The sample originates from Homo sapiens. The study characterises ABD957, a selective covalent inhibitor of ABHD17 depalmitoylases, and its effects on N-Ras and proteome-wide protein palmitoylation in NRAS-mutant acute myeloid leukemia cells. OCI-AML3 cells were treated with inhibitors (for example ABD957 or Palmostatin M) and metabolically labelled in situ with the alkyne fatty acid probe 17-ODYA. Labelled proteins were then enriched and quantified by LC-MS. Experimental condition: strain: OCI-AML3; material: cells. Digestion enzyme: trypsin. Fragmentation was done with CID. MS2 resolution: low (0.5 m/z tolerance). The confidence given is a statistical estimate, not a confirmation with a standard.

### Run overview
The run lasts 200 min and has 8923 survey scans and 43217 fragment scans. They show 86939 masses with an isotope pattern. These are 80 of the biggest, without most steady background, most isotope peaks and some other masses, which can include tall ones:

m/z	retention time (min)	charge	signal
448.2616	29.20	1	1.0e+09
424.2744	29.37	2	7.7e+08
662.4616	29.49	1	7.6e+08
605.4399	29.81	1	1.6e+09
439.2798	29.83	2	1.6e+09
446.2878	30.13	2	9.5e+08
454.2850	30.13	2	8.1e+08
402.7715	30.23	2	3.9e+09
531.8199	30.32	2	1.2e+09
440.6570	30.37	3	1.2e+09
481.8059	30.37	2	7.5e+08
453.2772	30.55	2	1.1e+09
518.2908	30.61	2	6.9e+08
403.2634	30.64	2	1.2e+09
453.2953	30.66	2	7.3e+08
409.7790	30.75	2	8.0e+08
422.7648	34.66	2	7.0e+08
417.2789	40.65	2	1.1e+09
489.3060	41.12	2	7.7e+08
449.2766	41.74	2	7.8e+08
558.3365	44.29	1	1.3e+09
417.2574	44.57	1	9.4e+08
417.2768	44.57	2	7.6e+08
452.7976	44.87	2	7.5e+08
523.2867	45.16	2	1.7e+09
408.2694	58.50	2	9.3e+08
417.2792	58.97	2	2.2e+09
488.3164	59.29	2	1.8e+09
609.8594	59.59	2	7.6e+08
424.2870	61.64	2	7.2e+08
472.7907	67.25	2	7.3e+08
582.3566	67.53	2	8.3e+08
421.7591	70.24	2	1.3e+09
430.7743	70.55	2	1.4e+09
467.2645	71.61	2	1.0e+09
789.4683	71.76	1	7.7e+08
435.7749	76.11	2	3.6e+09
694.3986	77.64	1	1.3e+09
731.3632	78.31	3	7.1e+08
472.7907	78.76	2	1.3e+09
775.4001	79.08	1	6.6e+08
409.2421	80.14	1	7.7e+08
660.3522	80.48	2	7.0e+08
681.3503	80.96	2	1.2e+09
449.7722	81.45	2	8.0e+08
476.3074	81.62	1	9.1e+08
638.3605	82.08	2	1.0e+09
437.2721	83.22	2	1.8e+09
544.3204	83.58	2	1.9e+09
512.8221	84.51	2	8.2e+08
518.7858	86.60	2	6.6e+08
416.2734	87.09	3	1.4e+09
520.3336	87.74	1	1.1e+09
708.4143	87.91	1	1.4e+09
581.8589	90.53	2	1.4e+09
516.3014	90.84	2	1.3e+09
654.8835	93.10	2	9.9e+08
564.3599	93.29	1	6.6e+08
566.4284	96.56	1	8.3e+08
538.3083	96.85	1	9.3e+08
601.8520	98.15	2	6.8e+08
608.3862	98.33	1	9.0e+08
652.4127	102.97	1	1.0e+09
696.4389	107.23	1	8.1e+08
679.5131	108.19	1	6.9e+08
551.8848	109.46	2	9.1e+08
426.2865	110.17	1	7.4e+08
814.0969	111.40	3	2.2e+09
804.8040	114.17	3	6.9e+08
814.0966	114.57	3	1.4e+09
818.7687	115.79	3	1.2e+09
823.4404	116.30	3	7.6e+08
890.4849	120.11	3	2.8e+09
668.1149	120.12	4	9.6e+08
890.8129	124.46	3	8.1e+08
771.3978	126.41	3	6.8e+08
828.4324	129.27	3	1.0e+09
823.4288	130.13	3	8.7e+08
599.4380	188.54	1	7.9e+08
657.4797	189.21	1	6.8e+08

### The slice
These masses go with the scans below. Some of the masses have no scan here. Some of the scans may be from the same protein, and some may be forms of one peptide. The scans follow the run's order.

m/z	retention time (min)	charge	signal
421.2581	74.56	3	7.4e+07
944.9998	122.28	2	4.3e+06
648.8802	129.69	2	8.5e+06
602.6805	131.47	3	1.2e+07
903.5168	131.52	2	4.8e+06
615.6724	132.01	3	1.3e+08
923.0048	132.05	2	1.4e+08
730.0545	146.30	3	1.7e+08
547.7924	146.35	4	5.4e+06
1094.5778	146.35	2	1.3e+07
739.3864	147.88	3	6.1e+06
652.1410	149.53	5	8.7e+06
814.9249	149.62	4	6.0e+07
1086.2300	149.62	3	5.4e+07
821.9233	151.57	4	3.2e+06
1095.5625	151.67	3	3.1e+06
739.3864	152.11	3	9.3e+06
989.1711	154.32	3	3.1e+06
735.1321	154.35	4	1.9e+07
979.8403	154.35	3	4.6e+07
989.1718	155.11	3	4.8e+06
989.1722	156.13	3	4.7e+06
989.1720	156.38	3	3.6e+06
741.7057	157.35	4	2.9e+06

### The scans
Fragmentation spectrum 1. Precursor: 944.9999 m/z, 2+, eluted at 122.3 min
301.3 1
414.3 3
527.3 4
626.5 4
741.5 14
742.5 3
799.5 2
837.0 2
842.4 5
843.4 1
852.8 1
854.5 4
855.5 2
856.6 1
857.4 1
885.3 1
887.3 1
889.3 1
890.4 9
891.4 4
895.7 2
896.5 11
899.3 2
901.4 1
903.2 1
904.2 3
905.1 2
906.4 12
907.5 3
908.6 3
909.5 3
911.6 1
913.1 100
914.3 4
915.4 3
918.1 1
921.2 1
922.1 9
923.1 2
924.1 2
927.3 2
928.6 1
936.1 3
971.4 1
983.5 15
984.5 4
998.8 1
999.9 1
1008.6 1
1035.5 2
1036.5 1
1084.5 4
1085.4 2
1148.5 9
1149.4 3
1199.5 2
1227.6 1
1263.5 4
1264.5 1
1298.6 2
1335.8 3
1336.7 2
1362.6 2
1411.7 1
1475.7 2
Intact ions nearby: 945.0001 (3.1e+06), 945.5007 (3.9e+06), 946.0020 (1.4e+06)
What each peak is: y8 = 906.4, y9 = 1035.5, y10 = 1148.5, y11 = 1263.5, y12 = 1362.6, b2 = 414.3, b3 = 527.3, b4 = 626.5, b5 = 741.5, b6 = 854.5, b7 = 983.5, precursor-H2O 2+ = 936.1, b5 iso1 = 742.5, b6 iso1 = 855.5, y8 iso1 = 907.5, b7 iso1 = 984.5, y9 iso1 = 1036.5, y10 iso1 = 1149.4, y11 iso1 = 1264.5
Likeliest peptide: [TMT6plex]-AILVDLEPGTM[Oxidation]DS[Formyl]VR (0.45) or [TMT6plex]-AILVDLEPGT[Formyl]M[Oxidation]DSVR (0.35)
Localization is not certain.
Protein: Tubulin beta chain (TUBB, P07437) (or a close relative)

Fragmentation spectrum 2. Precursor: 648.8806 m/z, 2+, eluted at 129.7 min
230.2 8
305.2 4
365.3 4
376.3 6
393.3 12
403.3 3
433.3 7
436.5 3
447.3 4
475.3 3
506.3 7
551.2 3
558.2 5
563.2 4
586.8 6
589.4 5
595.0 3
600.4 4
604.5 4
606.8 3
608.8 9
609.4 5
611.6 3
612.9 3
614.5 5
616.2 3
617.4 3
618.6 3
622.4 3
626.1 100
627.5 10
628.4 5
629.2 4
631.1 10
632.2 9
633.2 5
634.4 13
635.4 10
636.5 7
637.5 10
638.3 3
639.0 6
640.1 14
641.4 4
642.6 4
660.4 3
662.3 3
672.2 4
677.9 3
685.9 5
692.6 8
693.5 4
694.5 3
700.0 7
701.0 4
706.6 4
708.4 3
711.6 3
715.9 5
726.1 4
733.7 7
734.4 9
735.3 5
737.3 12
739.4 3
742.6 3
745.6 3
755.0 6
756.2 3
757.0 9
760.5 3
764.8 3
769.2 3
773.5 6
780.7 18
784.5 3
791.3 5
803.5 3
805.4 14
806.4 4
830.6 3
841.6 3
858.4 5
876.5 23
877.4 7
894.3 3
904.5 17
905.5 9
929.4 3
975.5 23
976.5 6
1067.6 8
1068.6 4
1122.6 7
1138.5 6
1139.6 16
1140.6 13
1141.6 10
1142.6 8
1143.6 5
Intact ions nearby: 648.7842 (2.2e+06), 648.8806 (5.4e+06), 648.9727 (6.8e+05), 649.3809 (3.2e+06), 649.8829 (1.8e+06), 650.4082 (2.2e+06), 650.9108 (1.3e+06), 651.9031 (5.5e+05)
What each peak is: y5 = 563.2, y6 = 662.3, y7 = 791.3, y8 = 904.5, b1 = 393.3, b2 = 506.3, b4 = 734.4, b5 = 805.4, b6 = 876.5, b7 = 975.5, b8 = 1122.6, y4-NH3 = 475.3, y7-H2O = 773.5, b3-H2O = 617.4, b6-H2O = 858.4, precursor-H2O 2+ = 640.1, b4 iso1 = 735.3, b5 iso1 = 806.4, b6 iso1 = 877.4, y8 iso1 = 905.5, b7 iso1 = 976.5
Likeliest peptide: [TMT6plex]-YLT[Formyl]VAAVFR (0.90)
Protein: Tubulin beta chain (TUBB, P07437) (or a close relative)

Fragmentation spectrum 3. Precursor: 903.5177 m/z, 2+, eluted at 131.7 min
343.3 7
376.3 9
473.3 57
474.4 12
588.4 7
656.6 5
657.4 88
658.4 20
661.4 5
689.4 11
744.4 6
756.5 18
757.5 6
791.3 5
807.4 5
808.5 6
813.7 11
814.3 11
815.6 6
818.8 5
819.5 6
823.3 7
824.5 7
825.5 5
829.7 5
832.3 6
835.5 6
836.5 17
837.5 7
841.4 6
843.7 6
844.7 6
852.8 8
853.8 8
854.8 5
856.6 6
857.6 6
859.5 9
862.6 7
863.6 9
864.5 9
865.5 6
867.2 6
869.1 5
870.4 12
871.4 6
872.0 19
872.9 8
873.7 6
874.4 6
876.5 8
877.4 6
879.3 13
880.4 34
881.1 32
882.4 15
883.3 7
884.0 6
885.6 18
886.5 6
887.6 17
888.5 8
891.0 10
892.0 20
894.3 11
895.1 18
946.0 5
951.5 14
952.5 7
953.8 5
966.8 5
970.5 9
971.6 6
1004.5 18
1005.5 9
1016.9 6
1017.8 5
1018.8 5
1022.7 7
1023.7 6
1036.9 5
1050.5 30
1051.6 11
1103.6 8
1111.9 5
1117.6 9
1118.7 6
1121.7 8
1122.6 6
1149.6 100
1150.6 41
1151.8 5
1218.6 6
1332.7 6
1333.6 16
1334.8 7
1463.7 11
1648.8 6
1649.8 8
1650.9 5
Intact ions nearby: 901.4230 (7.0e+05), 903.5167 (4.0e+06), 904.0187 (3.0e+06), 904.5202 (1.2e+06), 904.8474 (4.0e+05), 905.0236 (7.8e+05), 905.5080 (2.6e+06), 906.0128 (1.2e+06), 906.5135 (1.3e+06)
What each peak is: y1 = 376.3, y2 = 473.3, y4 = 657.4, y5 = 756.5, y7 = 970.5, y8 = 1117.6, y10 = 1332.7, y11 = 1463.7, b1 = 343.3, b3 = 588.4, b4 = 689.4, b5 = 836.5, b6 = 951.5, b7 = 1050.5, b8 = 1149.6, b10 = 1333.6, b5-NH3 = 819.5, a4 = 661.4, a5 = 808.5, precursor-H2O 2+ = 894.3, y4 iso1 = 658.4, y5 iso1 = 757.5, y7 iso1 = 971.6, b7 iso1 = 1051.6, y8 iso1 = 1118.7, b8 iso1 = 1150.6, b10 iso1 = 1334.8
Likeliest peptide: [TMT6plex]-IMNTFS[Formyl]VVPSPK[TMT6plex] (0.90)
Protein: Tubulin beta chain (TUBB, P07437) (or a close relative)

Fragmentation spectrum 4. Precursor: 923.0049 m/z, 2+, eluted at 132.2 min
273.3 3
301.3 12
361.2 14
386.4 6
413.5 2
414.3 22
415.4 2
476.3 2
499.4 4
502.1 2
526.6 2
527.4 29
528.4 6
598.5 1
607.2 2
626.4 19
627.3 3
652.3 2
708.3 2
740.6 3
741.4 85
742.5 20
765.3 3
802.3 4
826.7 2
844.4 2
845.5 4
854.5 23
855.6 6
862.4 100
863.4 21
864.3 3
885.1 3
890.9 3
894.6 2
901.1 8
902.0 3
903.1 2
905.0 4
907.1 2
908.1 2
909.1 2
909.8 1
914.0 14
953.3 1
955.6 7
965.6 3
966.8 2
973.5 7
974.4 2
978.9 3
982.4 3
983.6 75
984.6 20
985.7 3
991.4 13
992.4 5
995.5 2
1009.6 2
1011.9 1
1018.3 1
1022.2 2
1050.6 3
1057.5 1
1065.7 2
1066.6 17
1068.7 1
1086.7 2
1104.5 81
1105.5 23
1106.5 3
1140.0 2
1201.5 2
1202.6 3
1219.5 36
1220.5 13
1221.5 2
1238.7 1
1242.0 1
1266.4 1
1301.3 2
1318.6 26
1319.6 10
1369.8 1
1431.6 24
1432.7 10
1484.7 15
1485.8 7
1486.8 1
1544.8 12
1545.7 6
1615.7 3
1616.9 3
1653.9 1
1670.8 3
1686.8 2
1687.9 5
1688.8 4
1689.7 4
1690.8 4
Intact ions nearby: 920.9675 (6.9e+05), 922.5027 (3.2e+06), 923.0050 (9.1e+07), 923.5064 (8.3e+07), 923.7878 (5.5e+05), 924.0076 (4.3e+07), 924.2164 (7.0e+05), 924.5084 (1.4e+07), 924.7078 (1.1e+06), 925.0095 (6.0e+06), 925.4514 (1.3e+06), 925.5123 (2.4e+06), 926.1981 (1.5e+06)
What each peak is: y3 = 361.2, y5 = 607.2, y6 = 708.3, y7 = 765.3, y8 = 862.4, y9 = 991.4, y10 = 1104.5, y11 = 1219.5, y12 = 1318.6, y13 = 1431.6, y14 = 1544.8, b1 = 301.3, b2 = 414.3, b3 = 527.4, b4 = 626.4, b5 = 741.4, b6 = 854.5, b7 = 983.6, b10 = 1238.7, b12 = 1484.7, b14 = 1670.8, y8-H2O = 844.4, y9-H2O = 973.5, y11-H2O = 1201.5, y11-NH3 = 1202.6, b7-H2O = 965.6, a2 = 386.4, a3 = 499.4, a7 = 955.6, precursor-H2O 2+ = 914.0, b2 iso1 = 415.4, b3 iso1 = 528.4, b4 iso1 = 627.3, b5 iso1 = 742.5, b6 iso1 = 855.6, y8 iso1 = 863.4, b7 iso1 = 984.6, y9 iso1 = 992.4, y10 iso1 = 1105.5, y11 iso1 = 1220.5, y12 iso1 = 1319.6, y13 iso1 = 1432.7, b12 iso1 = 1485.8, y14 iso1 = 1545.7
Likeliest peptide: [TMT6plex]-AILVDLEPGTMDSVR (0.99)
Protein: Tubulin beta chain (TUBB, P07437) (or a close relative)

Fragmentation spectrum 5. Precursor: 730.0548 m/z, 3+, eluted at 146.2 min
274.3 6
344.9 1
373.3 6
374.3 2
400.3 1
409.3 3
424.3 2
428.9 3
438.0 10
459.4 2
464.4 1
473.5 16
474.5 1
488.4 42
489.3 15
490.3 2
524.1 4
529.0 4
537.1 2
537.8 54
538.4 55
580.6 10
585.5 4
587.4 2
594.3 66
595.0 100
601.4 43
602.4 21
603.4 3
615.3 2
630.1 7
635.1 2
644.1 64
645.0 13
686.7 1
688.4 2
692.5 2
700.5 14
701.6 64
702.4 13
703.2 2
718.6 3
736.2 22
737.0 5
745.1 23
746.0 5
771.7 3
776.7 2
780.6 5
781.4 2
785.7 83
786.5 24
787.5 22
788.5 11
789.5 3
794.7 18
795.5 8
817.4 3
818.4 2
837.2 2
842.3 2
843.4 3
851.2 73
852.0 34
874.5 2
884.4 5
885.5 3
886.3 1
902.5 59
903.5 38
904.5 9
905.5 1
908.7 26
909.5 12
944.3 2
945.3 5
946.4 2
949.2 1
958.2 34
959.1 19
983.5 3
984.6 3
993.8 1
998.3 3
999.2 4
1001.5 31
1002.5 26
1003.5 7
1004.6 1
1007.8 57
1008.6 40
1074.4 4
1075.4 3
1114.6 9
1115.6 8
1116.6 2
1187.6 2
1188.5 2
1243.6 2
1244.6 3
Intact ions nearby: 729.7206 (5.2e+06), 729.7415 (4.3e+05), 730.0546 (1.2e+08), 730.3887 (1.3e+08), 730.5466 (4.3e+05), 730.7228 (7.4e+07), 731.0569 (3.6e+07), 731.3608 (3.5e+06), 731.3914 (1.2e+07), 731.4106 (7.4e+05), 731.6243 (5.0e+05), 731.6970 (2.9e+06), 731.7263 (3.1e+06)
What each peak is: y2 = 274.3, y3 = 373.3, y4 = 488.4, y5 = 601.4, y6 = 700.5, y7 = 787.5, y8 = 902.5, y9 = 1001.5, y10 = 1114.6, y11 = 1243.6, b3 = 587.4, b4 = 688.4, b5 = 817.4, b5 2+ = 409.3, b6 2+ = 438.0, b7 = 945.3, b7 2+ = 473.5, b8 = 1074.4, b8 2+ = 537.8, b9 = 1187.6, b9 2+ = 594.3, b10 2+ = 644.1, b11 2+ = 701.6, b12 2+ = 745.1, b13 2+ = 794.7, b14 2+ = 851.2, b15 2+ = 908.7, b16 2+ = 958.2, b17 2+ = 1007.8, y8-H2O = 884.4, y9-H2O = 983.5, b12-H2O 2+ = 736.2, y3 iso1 = 374.3, y4 iso1 = 489.3, y5 iso1 = 602.4, y7 iso1 = 788.5, y8 iso1 = 903.5, b7 iso1 = 946.4, b8 iso1 = 1075.4, y10 iso1 = 1115.6, b9 iso1 = 1188.5
Likeliest peptide: [TMT6plex]-GHYTEGAELVDSVLDVVR (0.99)
Protein: Tubulin beta chain (TUBB, P07437) (or a close relative)

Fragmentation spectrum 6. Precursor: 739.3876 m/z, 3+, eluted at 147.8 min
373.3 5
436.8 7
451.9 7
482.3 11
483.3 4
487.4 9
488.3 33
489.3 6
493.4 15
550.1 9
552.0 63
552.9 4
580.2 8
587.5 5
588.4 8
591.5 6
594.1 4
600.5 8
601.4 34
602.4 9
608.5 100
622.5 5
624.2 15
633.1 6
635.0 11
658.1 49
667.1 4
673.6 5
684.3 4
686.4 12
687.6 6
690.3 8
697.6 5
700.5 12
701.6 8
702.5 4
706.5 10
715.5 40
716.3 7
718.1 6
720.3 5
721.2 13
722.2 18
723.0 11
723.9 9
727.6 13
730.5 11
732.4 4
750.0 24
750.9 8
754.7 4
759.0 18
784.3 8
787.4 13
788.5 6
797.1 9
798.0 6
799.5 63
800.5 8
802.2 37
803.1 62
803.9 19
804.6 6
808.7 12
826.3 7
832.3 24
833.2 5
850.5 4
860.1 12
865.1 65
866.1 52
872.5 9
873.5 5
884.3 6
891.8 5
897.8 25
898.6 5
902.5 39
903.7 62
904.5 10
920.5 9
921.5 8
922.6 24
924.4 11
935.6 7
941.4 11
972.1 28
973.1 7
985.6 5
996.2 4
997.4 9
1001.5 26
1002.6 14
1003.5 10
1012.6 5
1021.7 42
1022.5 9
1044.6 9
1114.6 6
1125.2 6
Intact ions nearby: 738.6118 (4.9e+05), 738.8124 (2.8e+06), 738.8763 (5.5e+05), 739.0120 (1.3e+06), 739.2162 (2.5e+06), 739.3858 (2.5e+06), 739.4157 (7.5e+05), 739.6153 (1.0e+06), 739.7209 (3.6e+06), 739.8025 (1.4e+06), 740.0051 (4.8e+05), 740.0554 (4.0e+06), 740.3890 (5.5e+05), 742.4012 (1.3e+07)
Against scan 5, this peptide measures about 28.00 Da heavier. Shared peaks include that scan's y3, y4, y5, y6, y7, y8, y9 and y10. Moved by the same mass, divided by the ion's charge: that scan's b7 2+ to 487.4, b8 2+ to 552.0, b9 2+ to 608.5, b11 2+ to 715.5, b12 2+ to 759.0.
What each peak is: y3 = 373.3, y4 = 488.3, y5 = 601.4, y6 = 700.5, y7 = 787.4, y8 = 902.5, y9 = 1001.5, y10 = 1114.6, y11 2+ = 622.5, y13 2+ = 686.4, b7 2+ = 487.4, b8 2+ = 552.0, b9 2+ = 608.5, b11 2+ = 715.5, b12 2+ = 759.0, b13 2+ = 808.7, b14 2+ = 865.1, b15 2+ = 922.6, b16 2+ = 972.1, b17 2+ = 1021.7, b11-H2O 2+ = 706.5, b12-H2O 2+ = 750.0, b13-H2O 2+ = 799.5, y12 2+ or b10 2+ = 658.1, y4 iso1 = 489.3, y5 iso1 = 602.4, y7 iso1 = 788.5, y9 iso1 = 1002.6
Likeliest peptide: [TMT6plex]-GHYT[Formyl]EGAELVDSVLDVVR (0.85)
Protein: Tubulin beta chain (TUBB, P07437) (or a close relative)

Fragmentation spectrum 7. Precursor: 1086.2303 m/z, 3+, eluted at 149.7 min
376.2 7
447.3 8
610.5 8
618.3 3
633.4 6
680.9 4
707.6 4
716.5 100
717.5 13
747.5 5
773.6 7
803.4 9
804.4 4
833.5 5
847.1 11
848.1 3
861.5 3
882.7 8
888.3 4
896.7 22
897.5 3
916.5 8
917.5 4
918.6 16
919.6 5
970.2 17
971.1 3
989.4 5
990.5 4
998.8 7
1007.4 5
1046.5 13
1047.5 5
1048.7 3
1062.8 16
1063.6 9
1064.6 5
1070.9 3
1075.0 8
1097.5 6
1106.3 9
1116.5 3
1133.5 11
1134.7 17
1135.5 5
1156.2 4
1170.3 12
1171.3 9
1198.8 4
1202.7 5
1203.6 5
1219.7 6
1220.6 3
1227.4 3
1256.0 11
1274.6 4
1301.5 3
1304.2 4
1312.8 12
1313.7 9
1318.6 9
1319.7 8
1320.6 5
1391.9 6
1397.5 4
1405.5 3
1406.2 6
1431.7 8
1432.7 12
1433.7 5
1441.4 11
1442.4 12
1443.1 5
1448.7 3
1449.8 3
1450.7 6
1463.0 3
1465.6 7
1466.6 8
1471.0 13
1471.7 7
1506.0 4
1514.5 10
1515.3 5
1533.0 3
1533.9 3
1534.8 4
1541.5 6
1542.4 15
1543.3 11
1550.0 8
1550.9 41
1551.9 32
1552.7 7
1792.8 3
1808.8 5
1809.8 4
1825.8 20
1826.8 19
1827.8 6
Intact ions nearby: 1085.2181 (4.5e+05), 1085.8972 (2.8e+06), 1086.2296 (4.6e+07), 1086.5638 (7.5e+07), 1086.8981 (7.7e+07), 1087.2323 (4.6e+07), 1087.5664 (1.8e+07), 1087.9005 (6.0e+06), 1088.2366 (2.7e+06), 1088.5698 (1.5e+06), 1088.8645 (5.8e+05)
What each peak is: y1 = 376.2, y2 = 447.3, y3 = 633.4, y4 = 747.5, y5 = 861.5, y6 = 918.6, y7 = 989.4, y8 = 1046.5, y9 = 1133.5, y11 = 1318.6, y12 = 1465.6, y15 = 1825.8, y24 2+ = 1442.4, y25 2+ = 1471.0, b4 = 618.3, b6 = 803.4, b7 = 916.5, b8 = 1063.6, b9 = 1219.7, b9 2+ = 610.5, b11 = 1431.7, b11 2+ = 716.5, b13 2+ = 847.1, b14 2+ = 896.7, b15 2+ = 970.2, b17 2+ = 1062.8, b18 2+ = 1106.3, b19 2+ = 1134.7, b20 2+ = 1170.3, b21 2+ = 1198.8, b22 2+ = 1256.0, b23 2+ = 1312.8, b25 2+ = 1441.4, y9-NH3 = 1116.5, y12-NH3 = 1448.7, b9-NH3 = 1202.7, b6 iso1 = 804.4, b7 iso1 = 917.5, y6 iso1 = 919.6, y8 iso1 = 1047.5, b8 iso1 = 1064.6, b9 iso1 = 1220.6, y11 iso1 = 1319.7, y12-NH3 iso1 = 1449.8, y12 iso1 = 1466.6, y15 iso1 = 1826.8
Likeliest peptide: [TMT6plex]-SGPFGQIFRPDNFVFGQSGAGNNWAK[TMT6plex] (0.99)
Protein: Tubulin beta chain (TUBB, P07437) (or a close relative)

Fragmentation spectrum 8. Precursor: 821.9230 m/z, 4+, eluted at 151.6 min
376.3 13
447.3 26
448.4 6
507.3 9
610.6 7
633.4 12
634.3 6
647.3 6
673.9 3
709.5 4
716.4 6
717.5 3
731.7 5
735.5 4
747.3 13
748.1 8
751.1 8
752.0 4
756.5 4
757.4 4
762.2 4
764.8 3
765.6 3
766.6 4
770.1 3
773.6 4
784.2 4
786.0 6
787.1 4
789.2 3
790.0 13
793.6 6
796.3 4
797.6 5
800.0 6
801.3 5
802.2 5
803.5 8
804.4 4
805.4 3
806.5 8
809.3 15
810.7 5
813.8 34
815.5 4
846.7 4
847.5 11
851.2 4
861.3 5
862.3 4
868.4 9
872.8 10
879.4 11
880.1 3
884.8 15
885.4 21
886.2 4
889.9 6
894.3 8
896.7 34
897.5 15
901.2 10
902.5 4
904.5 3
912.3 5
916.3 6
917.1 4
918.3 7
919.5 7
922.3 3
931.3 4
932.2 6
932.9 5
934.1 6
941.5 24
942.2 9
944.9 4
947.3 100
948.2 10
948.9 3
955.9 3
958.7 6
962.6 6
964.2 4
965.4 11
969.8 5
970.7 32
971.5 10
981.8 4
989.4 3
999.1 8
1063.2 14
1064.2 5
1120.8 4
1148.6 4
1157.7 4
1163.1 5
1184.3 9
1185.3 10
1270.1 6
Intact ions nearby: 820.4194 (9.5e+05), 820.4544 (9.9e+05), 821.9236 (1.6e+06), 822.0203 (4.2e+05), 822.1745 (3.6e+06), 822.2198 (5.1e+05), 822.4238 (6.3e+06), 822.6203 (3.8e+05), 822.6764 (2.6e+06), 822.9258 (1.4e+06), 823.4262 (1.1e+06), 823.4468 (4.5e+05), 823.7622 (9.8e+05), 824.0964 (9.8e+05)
Relative to scan 7, this peptide measures about 27.99 Da heavier. Shared peaks include scan 7's b6, b14 2+, y1, y2 and y3. Shifted by that mass, divided by the ion's charge: that scan's b20 2+ to 1184.3.
What each peak is: y1 = 376.3, y2 = 447.3, y3 = 633.4, y19 2+ = 1185.3, b6 = 803.5, b14 2+ = 896.7, b20 2+ = 1184.3, y4 or y12 2+ = 747.3, y2 iso1 = 448.4, b6 iso1 = 804.4
Likeliest peptide: [TMT6plex]-SGPFGQIFRPDNFVFGQS[Formyl]GAGNNWAK[TMT6plex] (0.85)
Protein: Tubulin beta chain (TUBB, P07437) (or a close relative)

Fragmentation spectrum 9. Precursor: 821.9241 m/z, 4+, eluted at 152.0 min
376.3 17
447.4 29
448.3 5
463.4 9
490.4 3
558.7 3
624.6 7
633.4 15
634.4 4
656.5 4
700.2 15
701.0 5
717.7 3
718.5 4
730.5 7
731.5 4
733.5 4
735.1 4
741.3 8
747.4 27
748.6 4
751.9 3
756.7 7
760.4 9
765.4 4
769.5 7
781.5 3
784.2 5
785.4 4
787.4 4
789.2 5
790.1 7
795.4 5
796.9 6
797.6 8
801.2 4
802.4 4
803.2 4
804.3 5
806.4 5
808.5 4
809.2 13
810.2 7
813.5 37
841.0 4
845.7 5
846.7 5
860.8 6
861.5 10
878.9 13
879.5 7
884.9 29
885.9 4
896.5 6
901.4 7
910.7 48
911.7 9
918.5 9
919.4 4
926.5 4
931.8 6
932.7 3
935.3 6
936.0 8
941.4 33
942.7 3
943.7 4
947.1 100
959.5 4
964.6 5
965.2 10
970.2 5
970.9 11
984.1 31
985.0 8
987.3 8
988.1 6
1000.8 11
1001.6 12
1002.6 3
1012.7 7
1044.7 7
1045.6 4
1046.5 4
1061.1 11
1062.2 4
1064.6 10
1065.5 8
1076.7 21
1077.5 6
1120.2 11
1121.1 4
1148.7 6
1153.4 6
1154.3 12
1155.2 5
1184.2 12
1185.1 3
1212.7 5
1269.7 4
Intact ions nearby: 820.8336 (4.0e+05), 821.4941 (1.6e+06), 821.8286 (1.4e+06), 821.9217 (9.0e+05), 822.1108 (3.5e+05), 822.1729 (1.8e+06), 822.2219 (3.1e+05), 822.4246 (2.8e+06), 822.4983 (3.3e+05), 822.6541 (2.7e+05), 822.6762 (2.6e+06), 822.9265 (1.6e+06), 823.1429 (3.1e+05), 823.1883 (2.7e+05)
What each peak is: none made
Likeliest peptide: not identified

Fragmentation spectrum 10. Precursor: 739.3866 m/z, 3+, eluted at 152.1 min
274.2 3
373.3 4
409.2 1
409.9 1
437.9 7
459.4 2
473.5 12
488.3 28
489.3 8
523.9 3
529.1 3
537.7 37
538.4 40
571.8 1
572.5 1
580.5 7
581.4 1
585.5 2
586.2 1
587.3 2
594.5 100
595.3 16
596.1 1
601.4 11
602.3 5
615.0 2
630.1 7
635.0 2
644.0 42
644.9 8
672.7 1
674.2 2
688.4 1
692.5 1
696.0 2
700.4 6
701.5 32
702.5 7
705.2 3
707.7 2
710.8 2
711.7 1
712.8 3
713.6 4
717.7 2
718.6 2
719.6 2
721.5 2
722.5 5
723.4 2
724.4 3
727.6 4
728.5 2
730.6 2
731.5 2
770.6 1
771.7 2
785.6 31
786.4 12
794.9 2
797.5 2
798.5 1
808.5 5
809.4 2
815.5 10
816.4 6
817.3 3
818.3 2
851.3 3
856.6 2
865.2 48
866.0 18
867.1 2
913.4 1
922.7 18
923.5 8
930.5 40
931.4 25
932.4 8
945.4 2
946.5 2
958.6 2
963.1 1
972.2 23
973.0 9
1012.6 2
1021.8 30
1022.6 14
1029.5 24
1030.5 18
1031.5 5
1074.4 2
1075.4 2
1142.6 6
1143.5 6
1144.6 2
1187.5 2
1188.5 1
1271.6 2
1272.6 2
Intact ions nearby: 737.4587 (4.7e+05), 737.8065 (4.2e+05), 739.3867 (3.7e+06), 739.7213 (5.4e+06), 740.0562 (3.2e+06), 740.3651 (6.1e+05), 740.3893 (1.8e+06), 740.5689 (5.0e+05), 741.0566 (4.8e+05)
Same precursor as scan 6, but 4 min later. A modification may sit on another residue here, which would move the fragments between the two sites. The peaks in common include scan 6's b13 2+, b14 2+, b15 2+, b16 2+, b17 2+, y3, y4 and y5.
What each peak is: y2 = 274.2, y3 = 373.3, y4 = 488.3, y5 = 601.4, y7 = 815.5, y8 = 930.5, y9 = 1029.5, y10 = 1142.6, y11 = 1271.6, b3 = 587.3, b7 = 945.4, b7 2+ = 473.5, b8 = 1074.4, b8 2+ = 537.7, b9 2+ = 594.5, b10 2+ = 644.0, b11 2+ = 701.5, b13 2+ = 808.5, b14 2+ = 865.2, b15 2+ = 922.7, b16 2+ = 972.2, b17 2+ = 1021.8, y7-H2O = 797.5, y4 iso1 = 489.3, y5 iso1 = 602.3, y7-H2O iso1 = 798.5, y7 iso1 = 816.4, y8 iso1 = 931.4, y9 iso1 = 1030.5, y11 iso1 = 1272.6
Likeliest peptide: [TMT6plex]-GHYTEGAELVDS[Formyl]VLDVVR (0.85)
Protein: Tubulin beta chain (TUBB, P07437) (or a close relative)

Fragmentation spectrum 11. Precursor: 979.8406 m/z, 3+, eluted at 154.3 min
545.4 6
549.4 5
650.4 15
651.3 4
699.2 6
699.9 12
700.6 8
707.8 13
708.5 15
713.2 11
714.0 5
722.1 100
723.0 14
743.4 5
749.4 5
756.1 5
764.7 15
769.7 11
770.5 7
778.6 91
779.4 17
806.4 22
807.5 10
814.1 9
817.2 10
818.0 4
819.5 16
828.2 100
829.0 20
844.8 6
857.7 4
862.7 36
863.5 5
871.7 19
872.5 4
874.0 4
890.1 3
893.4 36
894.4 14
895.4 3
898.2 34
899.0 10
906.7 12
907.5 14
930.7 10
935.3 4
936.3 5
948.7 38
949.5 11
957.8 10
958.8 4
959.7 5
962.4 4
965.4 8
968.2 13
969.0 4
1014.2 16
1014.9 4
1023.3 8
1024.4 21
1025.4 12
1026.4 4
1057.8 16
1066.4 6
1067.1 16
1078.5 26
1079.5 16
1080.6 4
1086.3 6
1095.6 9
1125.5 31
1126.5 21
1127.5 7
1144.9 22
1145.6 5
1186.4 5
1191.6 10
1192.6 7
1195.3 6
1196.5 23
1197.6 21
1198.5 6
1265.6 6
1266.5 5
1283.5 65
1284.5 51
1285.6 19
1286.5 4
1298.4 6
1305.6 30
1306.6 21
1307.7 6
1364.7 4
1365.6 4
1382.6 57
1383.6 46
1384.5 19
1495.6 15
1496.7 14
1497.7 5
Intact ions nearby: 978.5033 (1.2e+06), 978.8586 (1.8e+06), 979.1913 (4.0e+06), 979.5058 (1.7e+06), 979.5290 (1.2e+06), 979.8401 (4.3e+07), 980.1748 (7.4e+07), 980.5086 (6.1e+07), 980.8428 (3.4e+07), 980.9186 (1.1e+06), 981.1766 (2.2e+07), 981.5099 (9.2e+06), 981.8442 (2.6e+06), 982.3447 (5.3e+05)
What each peak is: y5 = 650.4, y6 = 749.4, y7 = 806.4, y8 = 893.4, y9 = 1024.4, y10 = 1125.5, y11 = 1196.5, y12 = 1283.5, y13 = 1382.6, y14 = 1495.6, y16 2+ = 874.0, y17 2+ = 930.7, b3 = 545.4, b5 = 743.4, b8 = 1078.5, b9 = 1191.6, b10 = 1305.6, b11 2+ = 722.1, b12 2+ = 778.6, b13 2+ = 828.2, b14 2+ = 871.7, b16 2+ = 957.8, b17 2+ = 1023.3, b20 2+ = 1144.9, b21 2+ = 1195.3, y13-NH3 = 1365.6, b17-H2O 2+ = 1014.2, y5 iso1 = 651.3, y7 iso1 = 807.5, y8 iso1 = 894.4, y9 iso1 = 1025.4, b8 iso1 = 1079.5, y10 iso1 = 1126.5, b9 iso1 = 1192.6, y11 iso1 = 1197.6, y12 iso1 = 1284.5, b10 iso1 = 1306.6, y13 iso1 = 1383.6, y14 iso1 = 1496.7
Likeliest peptide: [TMT6plex]-LTTPTYGDLNHLVSATMSGVTTC[Carbamidomethyl]LR (0.99)
Protein: Tubulin beta chain (TUBB, P07437) (or a close relative)

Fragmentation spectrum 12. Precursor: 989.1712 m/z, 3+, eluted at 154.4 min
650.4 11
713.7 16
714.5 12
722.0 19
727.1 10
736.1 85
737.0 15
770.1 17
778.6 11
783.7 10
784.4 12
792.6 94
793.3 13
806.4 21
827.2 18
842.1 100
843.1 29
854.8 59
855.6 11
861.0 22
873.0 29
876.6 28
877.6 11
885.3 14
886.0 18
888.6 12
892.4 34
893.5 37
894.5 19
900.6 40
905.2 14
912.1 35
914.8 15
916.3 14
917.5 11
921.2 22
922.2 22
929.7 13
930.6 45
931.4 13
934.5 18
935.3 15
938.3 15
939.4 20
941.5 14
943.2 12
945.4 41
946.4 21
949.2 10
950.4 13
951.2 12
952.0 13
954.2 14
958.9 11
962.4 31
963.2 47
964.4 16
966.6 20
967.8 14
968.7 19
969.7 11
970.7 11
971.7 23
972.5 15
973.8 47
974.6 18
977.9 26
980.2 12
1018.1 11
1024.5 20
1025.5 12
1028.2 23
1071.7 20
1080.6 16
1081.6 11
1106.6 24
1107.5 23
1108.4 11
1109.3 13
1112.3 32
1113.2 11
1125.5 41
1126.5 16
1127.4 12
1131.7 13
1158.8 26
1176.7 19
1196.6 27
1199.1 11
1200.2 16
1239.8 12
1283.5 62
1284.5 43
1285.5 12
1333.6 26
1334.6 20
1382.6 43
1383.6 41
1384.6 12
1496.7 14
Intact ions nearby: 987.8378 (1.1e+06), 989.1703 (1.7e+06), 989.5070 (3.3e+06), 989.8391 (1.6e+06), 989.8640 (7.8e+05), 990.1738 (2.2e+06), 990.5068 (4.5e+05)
What each peak is: y5 = 650.4, y7 = 806.4, y8 = 893.5, y9 = 1024.5, y10 = 1125.5, y11 = 1196.6, y12 = 1283.5, y13 = 1382.6, y17 2+ = 930.6, b6 = 934.5, b8 = 1106.6, b10 = 1333.6, b11 2+ = 736.1, b12 2+ = 792.6, b13 2+ = 842.1, b15 2+ = 921.2, b16 2+ = 971.7, b18 2+ = 1080.6, b19 2+ = 1109.3, b20 2+ = 1158.8, b15-H2O 2+ = 912.1, y8 iso1 = 894.5, y9 iso1 = 1025.5, y10 iso1 = 1126.5, y12 iso1 = 1284.5, b10 iso1 = 1334.6, y13 iso1 = 1383.6
Likeliest peptide: [TMT6plex]-LTTPT[Formyl]YGDLNHLVSATMSGVTTC[Carbamidomethyl]LR (0.30) or [TMT6plex]-LTT[Formyl]PTYGDLNHLVSATMSGVTTC[Carbamidomethyl]LR (0.30) or [TMT6plex]-LT[Formyl]TPTYGDLNHLVSATMSGVTTC[Carbamidomethyl]LR (0.25)
Localization is not certain.
Protein: Tubulin beta chain (TUBB, P07437) (or a close relative)

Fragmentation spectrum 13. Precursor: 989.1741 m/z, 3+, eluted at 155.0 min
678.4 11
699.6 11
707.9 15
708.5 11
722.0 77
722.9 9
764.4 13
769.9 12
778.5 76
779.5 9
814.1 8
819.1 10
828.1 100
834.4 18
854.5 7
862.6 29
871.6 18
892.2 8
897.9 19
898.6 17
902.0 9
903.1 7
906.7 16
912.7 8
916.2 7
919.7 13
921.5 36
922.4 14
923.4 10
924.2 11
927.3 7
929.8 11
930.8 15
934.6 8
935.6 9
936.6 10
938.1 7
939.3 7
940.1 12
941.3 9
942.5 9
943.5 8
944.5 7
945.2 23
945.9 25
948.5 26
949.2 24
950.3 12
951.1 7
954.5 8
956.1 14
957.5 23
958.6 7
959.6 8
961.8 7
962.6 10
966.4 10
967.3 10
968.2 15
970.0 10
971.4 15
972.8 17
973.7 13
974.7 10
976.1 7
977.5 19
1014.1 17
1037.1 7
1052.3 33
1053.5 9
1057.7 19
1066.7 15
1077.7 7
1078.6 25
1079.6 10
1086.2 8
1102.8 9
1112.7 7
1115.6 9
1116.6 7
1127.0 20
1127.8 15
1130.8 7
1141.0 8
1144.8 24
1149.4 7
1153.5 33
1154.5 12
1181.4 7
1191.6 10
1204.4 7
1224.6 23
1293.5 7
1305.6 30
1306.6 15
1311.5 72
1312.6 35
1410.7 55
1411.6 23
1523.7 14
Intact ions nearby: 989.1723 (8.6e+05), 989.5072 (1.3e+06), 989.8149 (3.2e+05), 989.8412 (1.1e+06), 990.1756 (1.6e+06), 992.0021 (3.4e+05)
What each peak is: y5 = 678.4, y7 = 834.4, y8 = 921.5, y9 = 1052.3, y10 = 1153.5, y11 = 1224.6, y12 = 1311.5, y13 = 1410.7, y14 = 1523.7, b8 = 1078.6, b9 = 1191.6, b10 = 1305.6, b11 2+ = 722.0, b12 2+ = 778.5, b13 2+ = 828.1, b14 2+ = 871.6, b16 2+ = 957.5, b18 2+ = 1066.7, b20 2+ = 1144.8, y12-H2O = 1293.5, y8 iso1 = 922.4, y9 iso1 = 1053.5, b8 iso1 = 1079.6, y10 iso1 = 1154.5, b10 iso1 = 1306.6, y12 iso1 = 1312.6, y13 iso1 = 1411.6
Likeliest peptide: [TMT6plex]-LTTPTYGDLNHLVSATMSGVT[Formyl]TC[Carbamidomethyl]LR (0.45) or [TMT6plex]-LTTPTYGDLNHLVSATMSGVTT[Formyl]C[Carbamidomethyl]LR (0.45)
Localization is not certain.
Protein: Tubulin beta chain (TUBB, P07437) (or a close relative)

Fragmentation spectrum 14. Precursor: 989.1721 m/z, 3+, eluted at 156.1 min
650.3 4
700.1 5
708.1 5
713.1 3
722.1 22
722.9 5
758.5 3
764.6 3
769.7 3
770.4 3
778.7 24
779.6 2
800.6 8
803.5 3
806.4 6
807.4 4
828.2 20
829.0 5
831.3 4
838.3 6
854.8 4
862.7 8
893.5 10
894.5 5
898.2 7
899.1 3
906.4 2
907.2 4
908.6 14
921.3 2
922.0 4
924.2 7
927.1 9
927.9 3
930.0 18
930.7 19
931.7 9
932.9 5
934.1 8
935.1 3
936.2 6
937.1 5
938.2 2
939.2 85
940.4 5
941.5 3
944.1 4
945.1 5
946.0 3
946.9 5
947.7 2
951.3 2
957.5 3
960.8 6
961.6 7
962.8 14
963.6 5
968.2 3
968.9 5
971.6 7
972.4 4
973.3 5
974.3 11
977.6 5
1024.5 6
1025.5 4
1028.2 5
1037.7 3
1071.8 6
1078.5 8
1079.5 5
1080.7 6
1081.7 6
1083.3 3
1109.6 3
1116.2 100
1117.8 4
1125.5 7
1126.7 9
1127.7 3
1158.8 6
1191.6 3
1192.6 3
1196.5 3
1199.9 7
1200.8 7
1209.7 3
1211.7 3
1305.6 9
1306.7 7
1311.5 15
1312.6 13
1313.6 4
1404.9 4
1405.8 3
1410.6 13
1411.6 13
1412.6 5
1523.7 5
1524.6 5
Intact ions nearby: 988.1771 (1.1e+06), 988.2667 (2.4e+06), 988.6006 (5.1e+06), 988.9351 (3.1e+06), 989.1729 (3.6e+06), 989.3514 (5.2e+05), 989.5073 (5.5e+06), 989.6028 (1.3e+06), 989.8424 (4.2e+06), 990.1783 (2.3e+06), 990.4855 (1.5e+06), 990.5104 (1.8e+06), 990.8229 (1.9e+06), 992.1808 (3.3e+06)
Relative to scan 11, this peptide measures about 27.99 Da heavier. Shared peaks include scan 11's b12 2+, b13 2+, y5, y7, y8, y9, y10 and y11. Shifted by that mass: scan 11's y12 to 1311.5, y13 to 1410.6, y14 to 1523.7.
What each peak is: y5 = 650.3, y7 = 806.4, y8 = 893.5, y9 = 1024.5, y10 = 1125.5, y11 = 1196.5, y12 = 1311.5, y13 = 1410.6, y14 = 1523.7, b6 = 906.4, b8 = 1078.5, b9 = 1191.6, b10 = 1305.6, b11 2+ = 722.1, b12 2+ = 778.7, b13 2+ = 828.2, b16-H2O 2+ = 962.8, y7 iso1 = 807.4, y8 iso1 = 894.5, y9 iso1 = 1025.5, b8 iso1 = 1079.5, b10 iso1 = 1306.7, y12 iso1 = 1312.6, y13 iso1 = 1411.6, y14 iso1 = 1524.6
Likeliest peptide: [TMT6plex]-LTTPTYGDLNHLVS[Formyl]ATMSGVTTC[Carbamidomethyl]LR (0.85)
Protein: Tubulin beta chain (TUBB, P07437) (or a close relative)

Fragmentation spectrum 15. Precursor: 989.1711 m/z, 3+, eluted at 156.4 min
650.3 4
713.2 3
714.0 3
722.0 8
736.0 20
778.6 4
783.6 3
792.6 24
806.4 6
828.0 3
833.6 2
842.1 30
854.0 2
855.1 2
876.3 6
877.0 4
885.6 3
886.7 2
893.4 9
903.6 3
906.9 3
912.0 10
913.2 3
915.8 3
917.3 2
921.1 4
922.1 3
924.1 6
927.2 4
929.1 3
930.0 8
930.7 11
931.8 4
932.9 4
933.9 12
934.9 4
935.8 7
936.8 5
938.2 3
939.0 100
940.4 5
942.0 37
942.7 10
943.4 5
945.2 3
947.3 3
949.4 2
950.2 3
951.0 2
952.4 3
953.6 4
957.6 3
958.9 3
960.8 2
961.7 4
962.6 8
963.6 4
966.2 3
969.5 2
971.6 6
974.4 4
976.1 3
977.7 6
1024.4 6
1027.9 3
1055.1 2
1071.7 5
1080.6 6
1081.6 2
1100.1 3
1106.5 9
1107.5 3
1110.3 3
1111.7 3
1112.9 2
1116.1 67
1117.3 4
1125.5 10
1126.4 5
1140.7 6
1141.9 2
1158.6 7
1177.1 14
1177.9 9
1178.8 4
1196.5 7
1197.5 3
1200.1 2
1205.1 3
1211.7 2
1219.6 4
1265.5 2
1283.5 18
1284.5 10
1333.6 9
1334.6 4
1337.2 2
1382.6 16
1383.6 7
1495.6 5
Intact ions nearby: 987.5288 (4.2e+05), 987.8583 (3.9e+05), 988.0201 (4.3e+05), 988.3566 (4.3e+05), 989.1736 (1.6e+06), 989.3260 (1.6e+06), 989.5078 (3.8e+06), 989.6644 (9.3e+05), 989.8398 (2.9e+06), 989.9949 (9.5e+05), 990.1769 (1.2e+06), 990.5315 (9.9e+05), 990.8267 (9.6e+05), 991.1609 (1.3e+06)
What each peak is: none made
Likeliest peptide: unassigned

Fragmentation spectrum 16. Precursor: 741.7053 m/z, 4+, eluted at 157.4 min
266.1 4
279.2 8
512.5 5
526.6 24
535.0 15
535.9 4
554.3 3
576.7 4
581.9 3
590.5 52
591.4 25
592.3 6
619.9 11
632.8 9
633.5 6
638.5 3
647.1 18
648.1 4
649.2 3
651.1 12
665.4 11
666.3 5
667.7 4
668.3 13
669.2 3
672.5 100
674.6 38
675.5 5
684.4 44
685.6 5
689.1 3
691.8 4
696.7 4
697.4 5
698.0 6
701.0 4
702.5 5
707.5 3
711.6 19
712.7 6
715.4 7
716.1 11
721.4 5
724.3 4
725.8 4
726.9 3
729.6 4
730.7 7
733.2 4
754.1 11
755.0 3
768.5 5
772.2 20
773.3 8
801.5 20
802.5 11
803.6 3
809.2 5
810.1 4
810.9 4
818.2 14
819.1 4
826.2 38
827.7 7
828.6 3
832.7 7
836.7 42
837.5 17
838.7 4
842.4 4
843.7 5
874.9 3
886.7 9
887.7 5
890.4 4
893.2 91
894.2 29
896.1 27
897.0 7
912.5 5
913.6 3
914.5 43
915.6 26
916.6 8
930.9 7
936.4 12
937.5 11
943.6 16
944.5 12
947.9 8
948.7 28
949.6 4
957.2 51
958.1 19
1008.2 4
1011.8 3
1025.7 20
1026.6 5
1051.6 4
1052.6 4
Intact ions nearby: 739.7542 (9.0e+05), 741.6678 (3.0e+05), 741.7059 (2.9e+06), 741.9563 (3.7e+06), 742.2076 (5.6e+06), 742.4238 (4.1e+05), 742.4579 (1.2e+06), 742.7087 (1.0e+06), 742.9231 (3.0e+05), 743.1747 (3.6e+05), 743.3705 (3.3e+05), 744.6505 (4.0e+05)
What each peak is: y2 = 279.2, y6 = 943.6, y7 2+ = 651.1, y9 2+ = 772.2, y10 2+ = 836.7, y11 2+ = 893.2, y12 2+ = 957.2, y13 2+ = 1025.7, y13 3+ = 684.4, b5 = 801.5, b6 = 914.5, b7 = 1051.6, b7 2+ = 526.6, b8 2+ = 590.5, b9 2+ = 647.1, b10 2+ = 711.6, b13 3+ = 674.6, b15 3+ = 826.2, b17 3+ = 896.1, b5 iso1 = 802.5, b6 iso1 = 915.6
Likeliest peptide: [TMT6plex]-IFTPLLHQIELEK[TMT6plex]PK[TMT6plex]PIPY (0.99)
Protein: Glucose-6-phosphate 1-dehydrogenase (G6PD, P11413)

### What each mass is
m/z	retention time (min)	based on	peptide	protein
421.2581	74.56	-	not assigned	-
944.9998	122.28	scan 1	[TMT6plex]-AILVDLEPGTM[Oxidation]DS[Formyl]VR (site uncertain)	TUBB (or a close relative)
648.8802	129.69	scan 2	[TMT6plex]-YLT[Formyl]VAAVFR	TUBB (or a close relative)
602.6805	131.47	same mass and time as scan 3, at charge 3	[TMT6plex]-IMNTFS[Formyl]VVPSPK[TMT6plex]	TUBB (or a close relative)
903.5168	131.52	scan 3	[TMT6plex]-IMNTFS[Formyl]VVPSPK[TMT6plex]	TUBB (or a close relative)
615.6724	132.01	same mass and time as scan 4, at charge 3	[TMT6plex]-AILVDLEPGTMDSVR	TUBB (or a close relative)
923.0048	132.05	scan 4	[TMT6plex]-AILVDLEPGTMDSVR	TUBB (or a close relative)
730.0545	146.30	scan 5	[TMT6plex]-GHYTEGAELVDSVLDVVR	TUBB (or a close relative)
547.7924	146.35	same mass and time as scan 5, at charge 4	[TMT6plex]-GHYTEGAELVDSVLDVVR	TUBB (or a close relative)
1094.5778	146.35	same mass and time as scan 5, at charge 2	[TMT6plex]-GHYTEGAELVDSVLDVVR	TUBB (or a close relative)
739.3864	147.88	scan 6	[TMT6plex]-GHYT[Formyl]EGAELVDSVLDVVR	TUBB (or a close relative)
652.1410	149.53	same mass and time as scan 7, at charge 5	[TMT6plex]-SGPFGQIFRPDNFVFGQSGAGNNWAK[TMT6plex]	TUBB (or a close relative)
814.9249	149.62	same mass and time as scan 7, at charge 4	[TMT6plex]-SGPFGQIFRPDNFVFGQSGAGNNWAK[TMT6plex]	TUBB (or a close relative)
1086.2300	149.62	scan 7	[TMT6plex]-SGPFGQIFRPDNFVFGQSGAGNNWAK[TMT6plex]	TUBB (or a close relative)
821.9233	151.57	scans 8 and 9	[TMT6plex]-SGPFGQIFRPDNFVFGQS[Formyl]GAGNNWAK[TMT6plex]	TUBB (or a close relative)
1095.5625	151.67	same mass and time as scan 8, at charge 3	[TMT6plex]-SGPFGQIFRPDNFVFGQS[Formyl]GAGNNWAK[TMT6plex]	TUBB (or a close relative)
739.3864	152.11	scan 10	[TMT6plex]-GHYTEGAELVDS[Formyl]VLDVVR	TUBB (or a close relative)
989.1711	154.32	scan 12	[TMT6plex]-LTTPT[Formyl]YGDLNHLVSATMSGVTTC[Carbamidomethyl]LR (site uncertain)	TUBB (or a close relative)
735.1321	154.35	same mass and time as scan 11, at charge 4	[TMT6plex]-LTTPTYGDLNHLVSATMSGVTTC[Carbamidomethyl]LR	TUBB (or a close relative)
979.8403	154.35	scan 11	[TMT6plex]-LTTPTYGDLNHLVSATMSGVTTC[Carbamidomethyl]LR	TUBB (or a close relative)
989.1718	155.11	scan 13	[TMT6plex]-LTTPTYGDLNHLVSATMSGVT[Formyl]TC[Carbamidomethyl]LR (site uncertain)	TUBB (or a close relative)
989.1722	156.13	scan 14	[TMT6plex]-LTTPTYGDLNHLVS[Formyl]ATMSGVTTC[Carbamidomethyl]LR	TUBB (or a close relative)
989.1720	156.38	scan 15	not assigned	-
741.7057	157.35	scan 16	[TMT6plex]-IFTPLLHQIELEK[TMT6plex]PK[TMT6plex]PIPY	G6PD

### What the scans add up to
- Scans 1, 2, 3, 4, 5, 6, 7, 8, 10, 11, 12, 13 and 14: 6 peptides of Tubulin beta chain (TUBB, P07437). These scans cover residues 63-121, 163-174, 217-241 and 310-318 of its 444 residues. Each could also come from a close relative.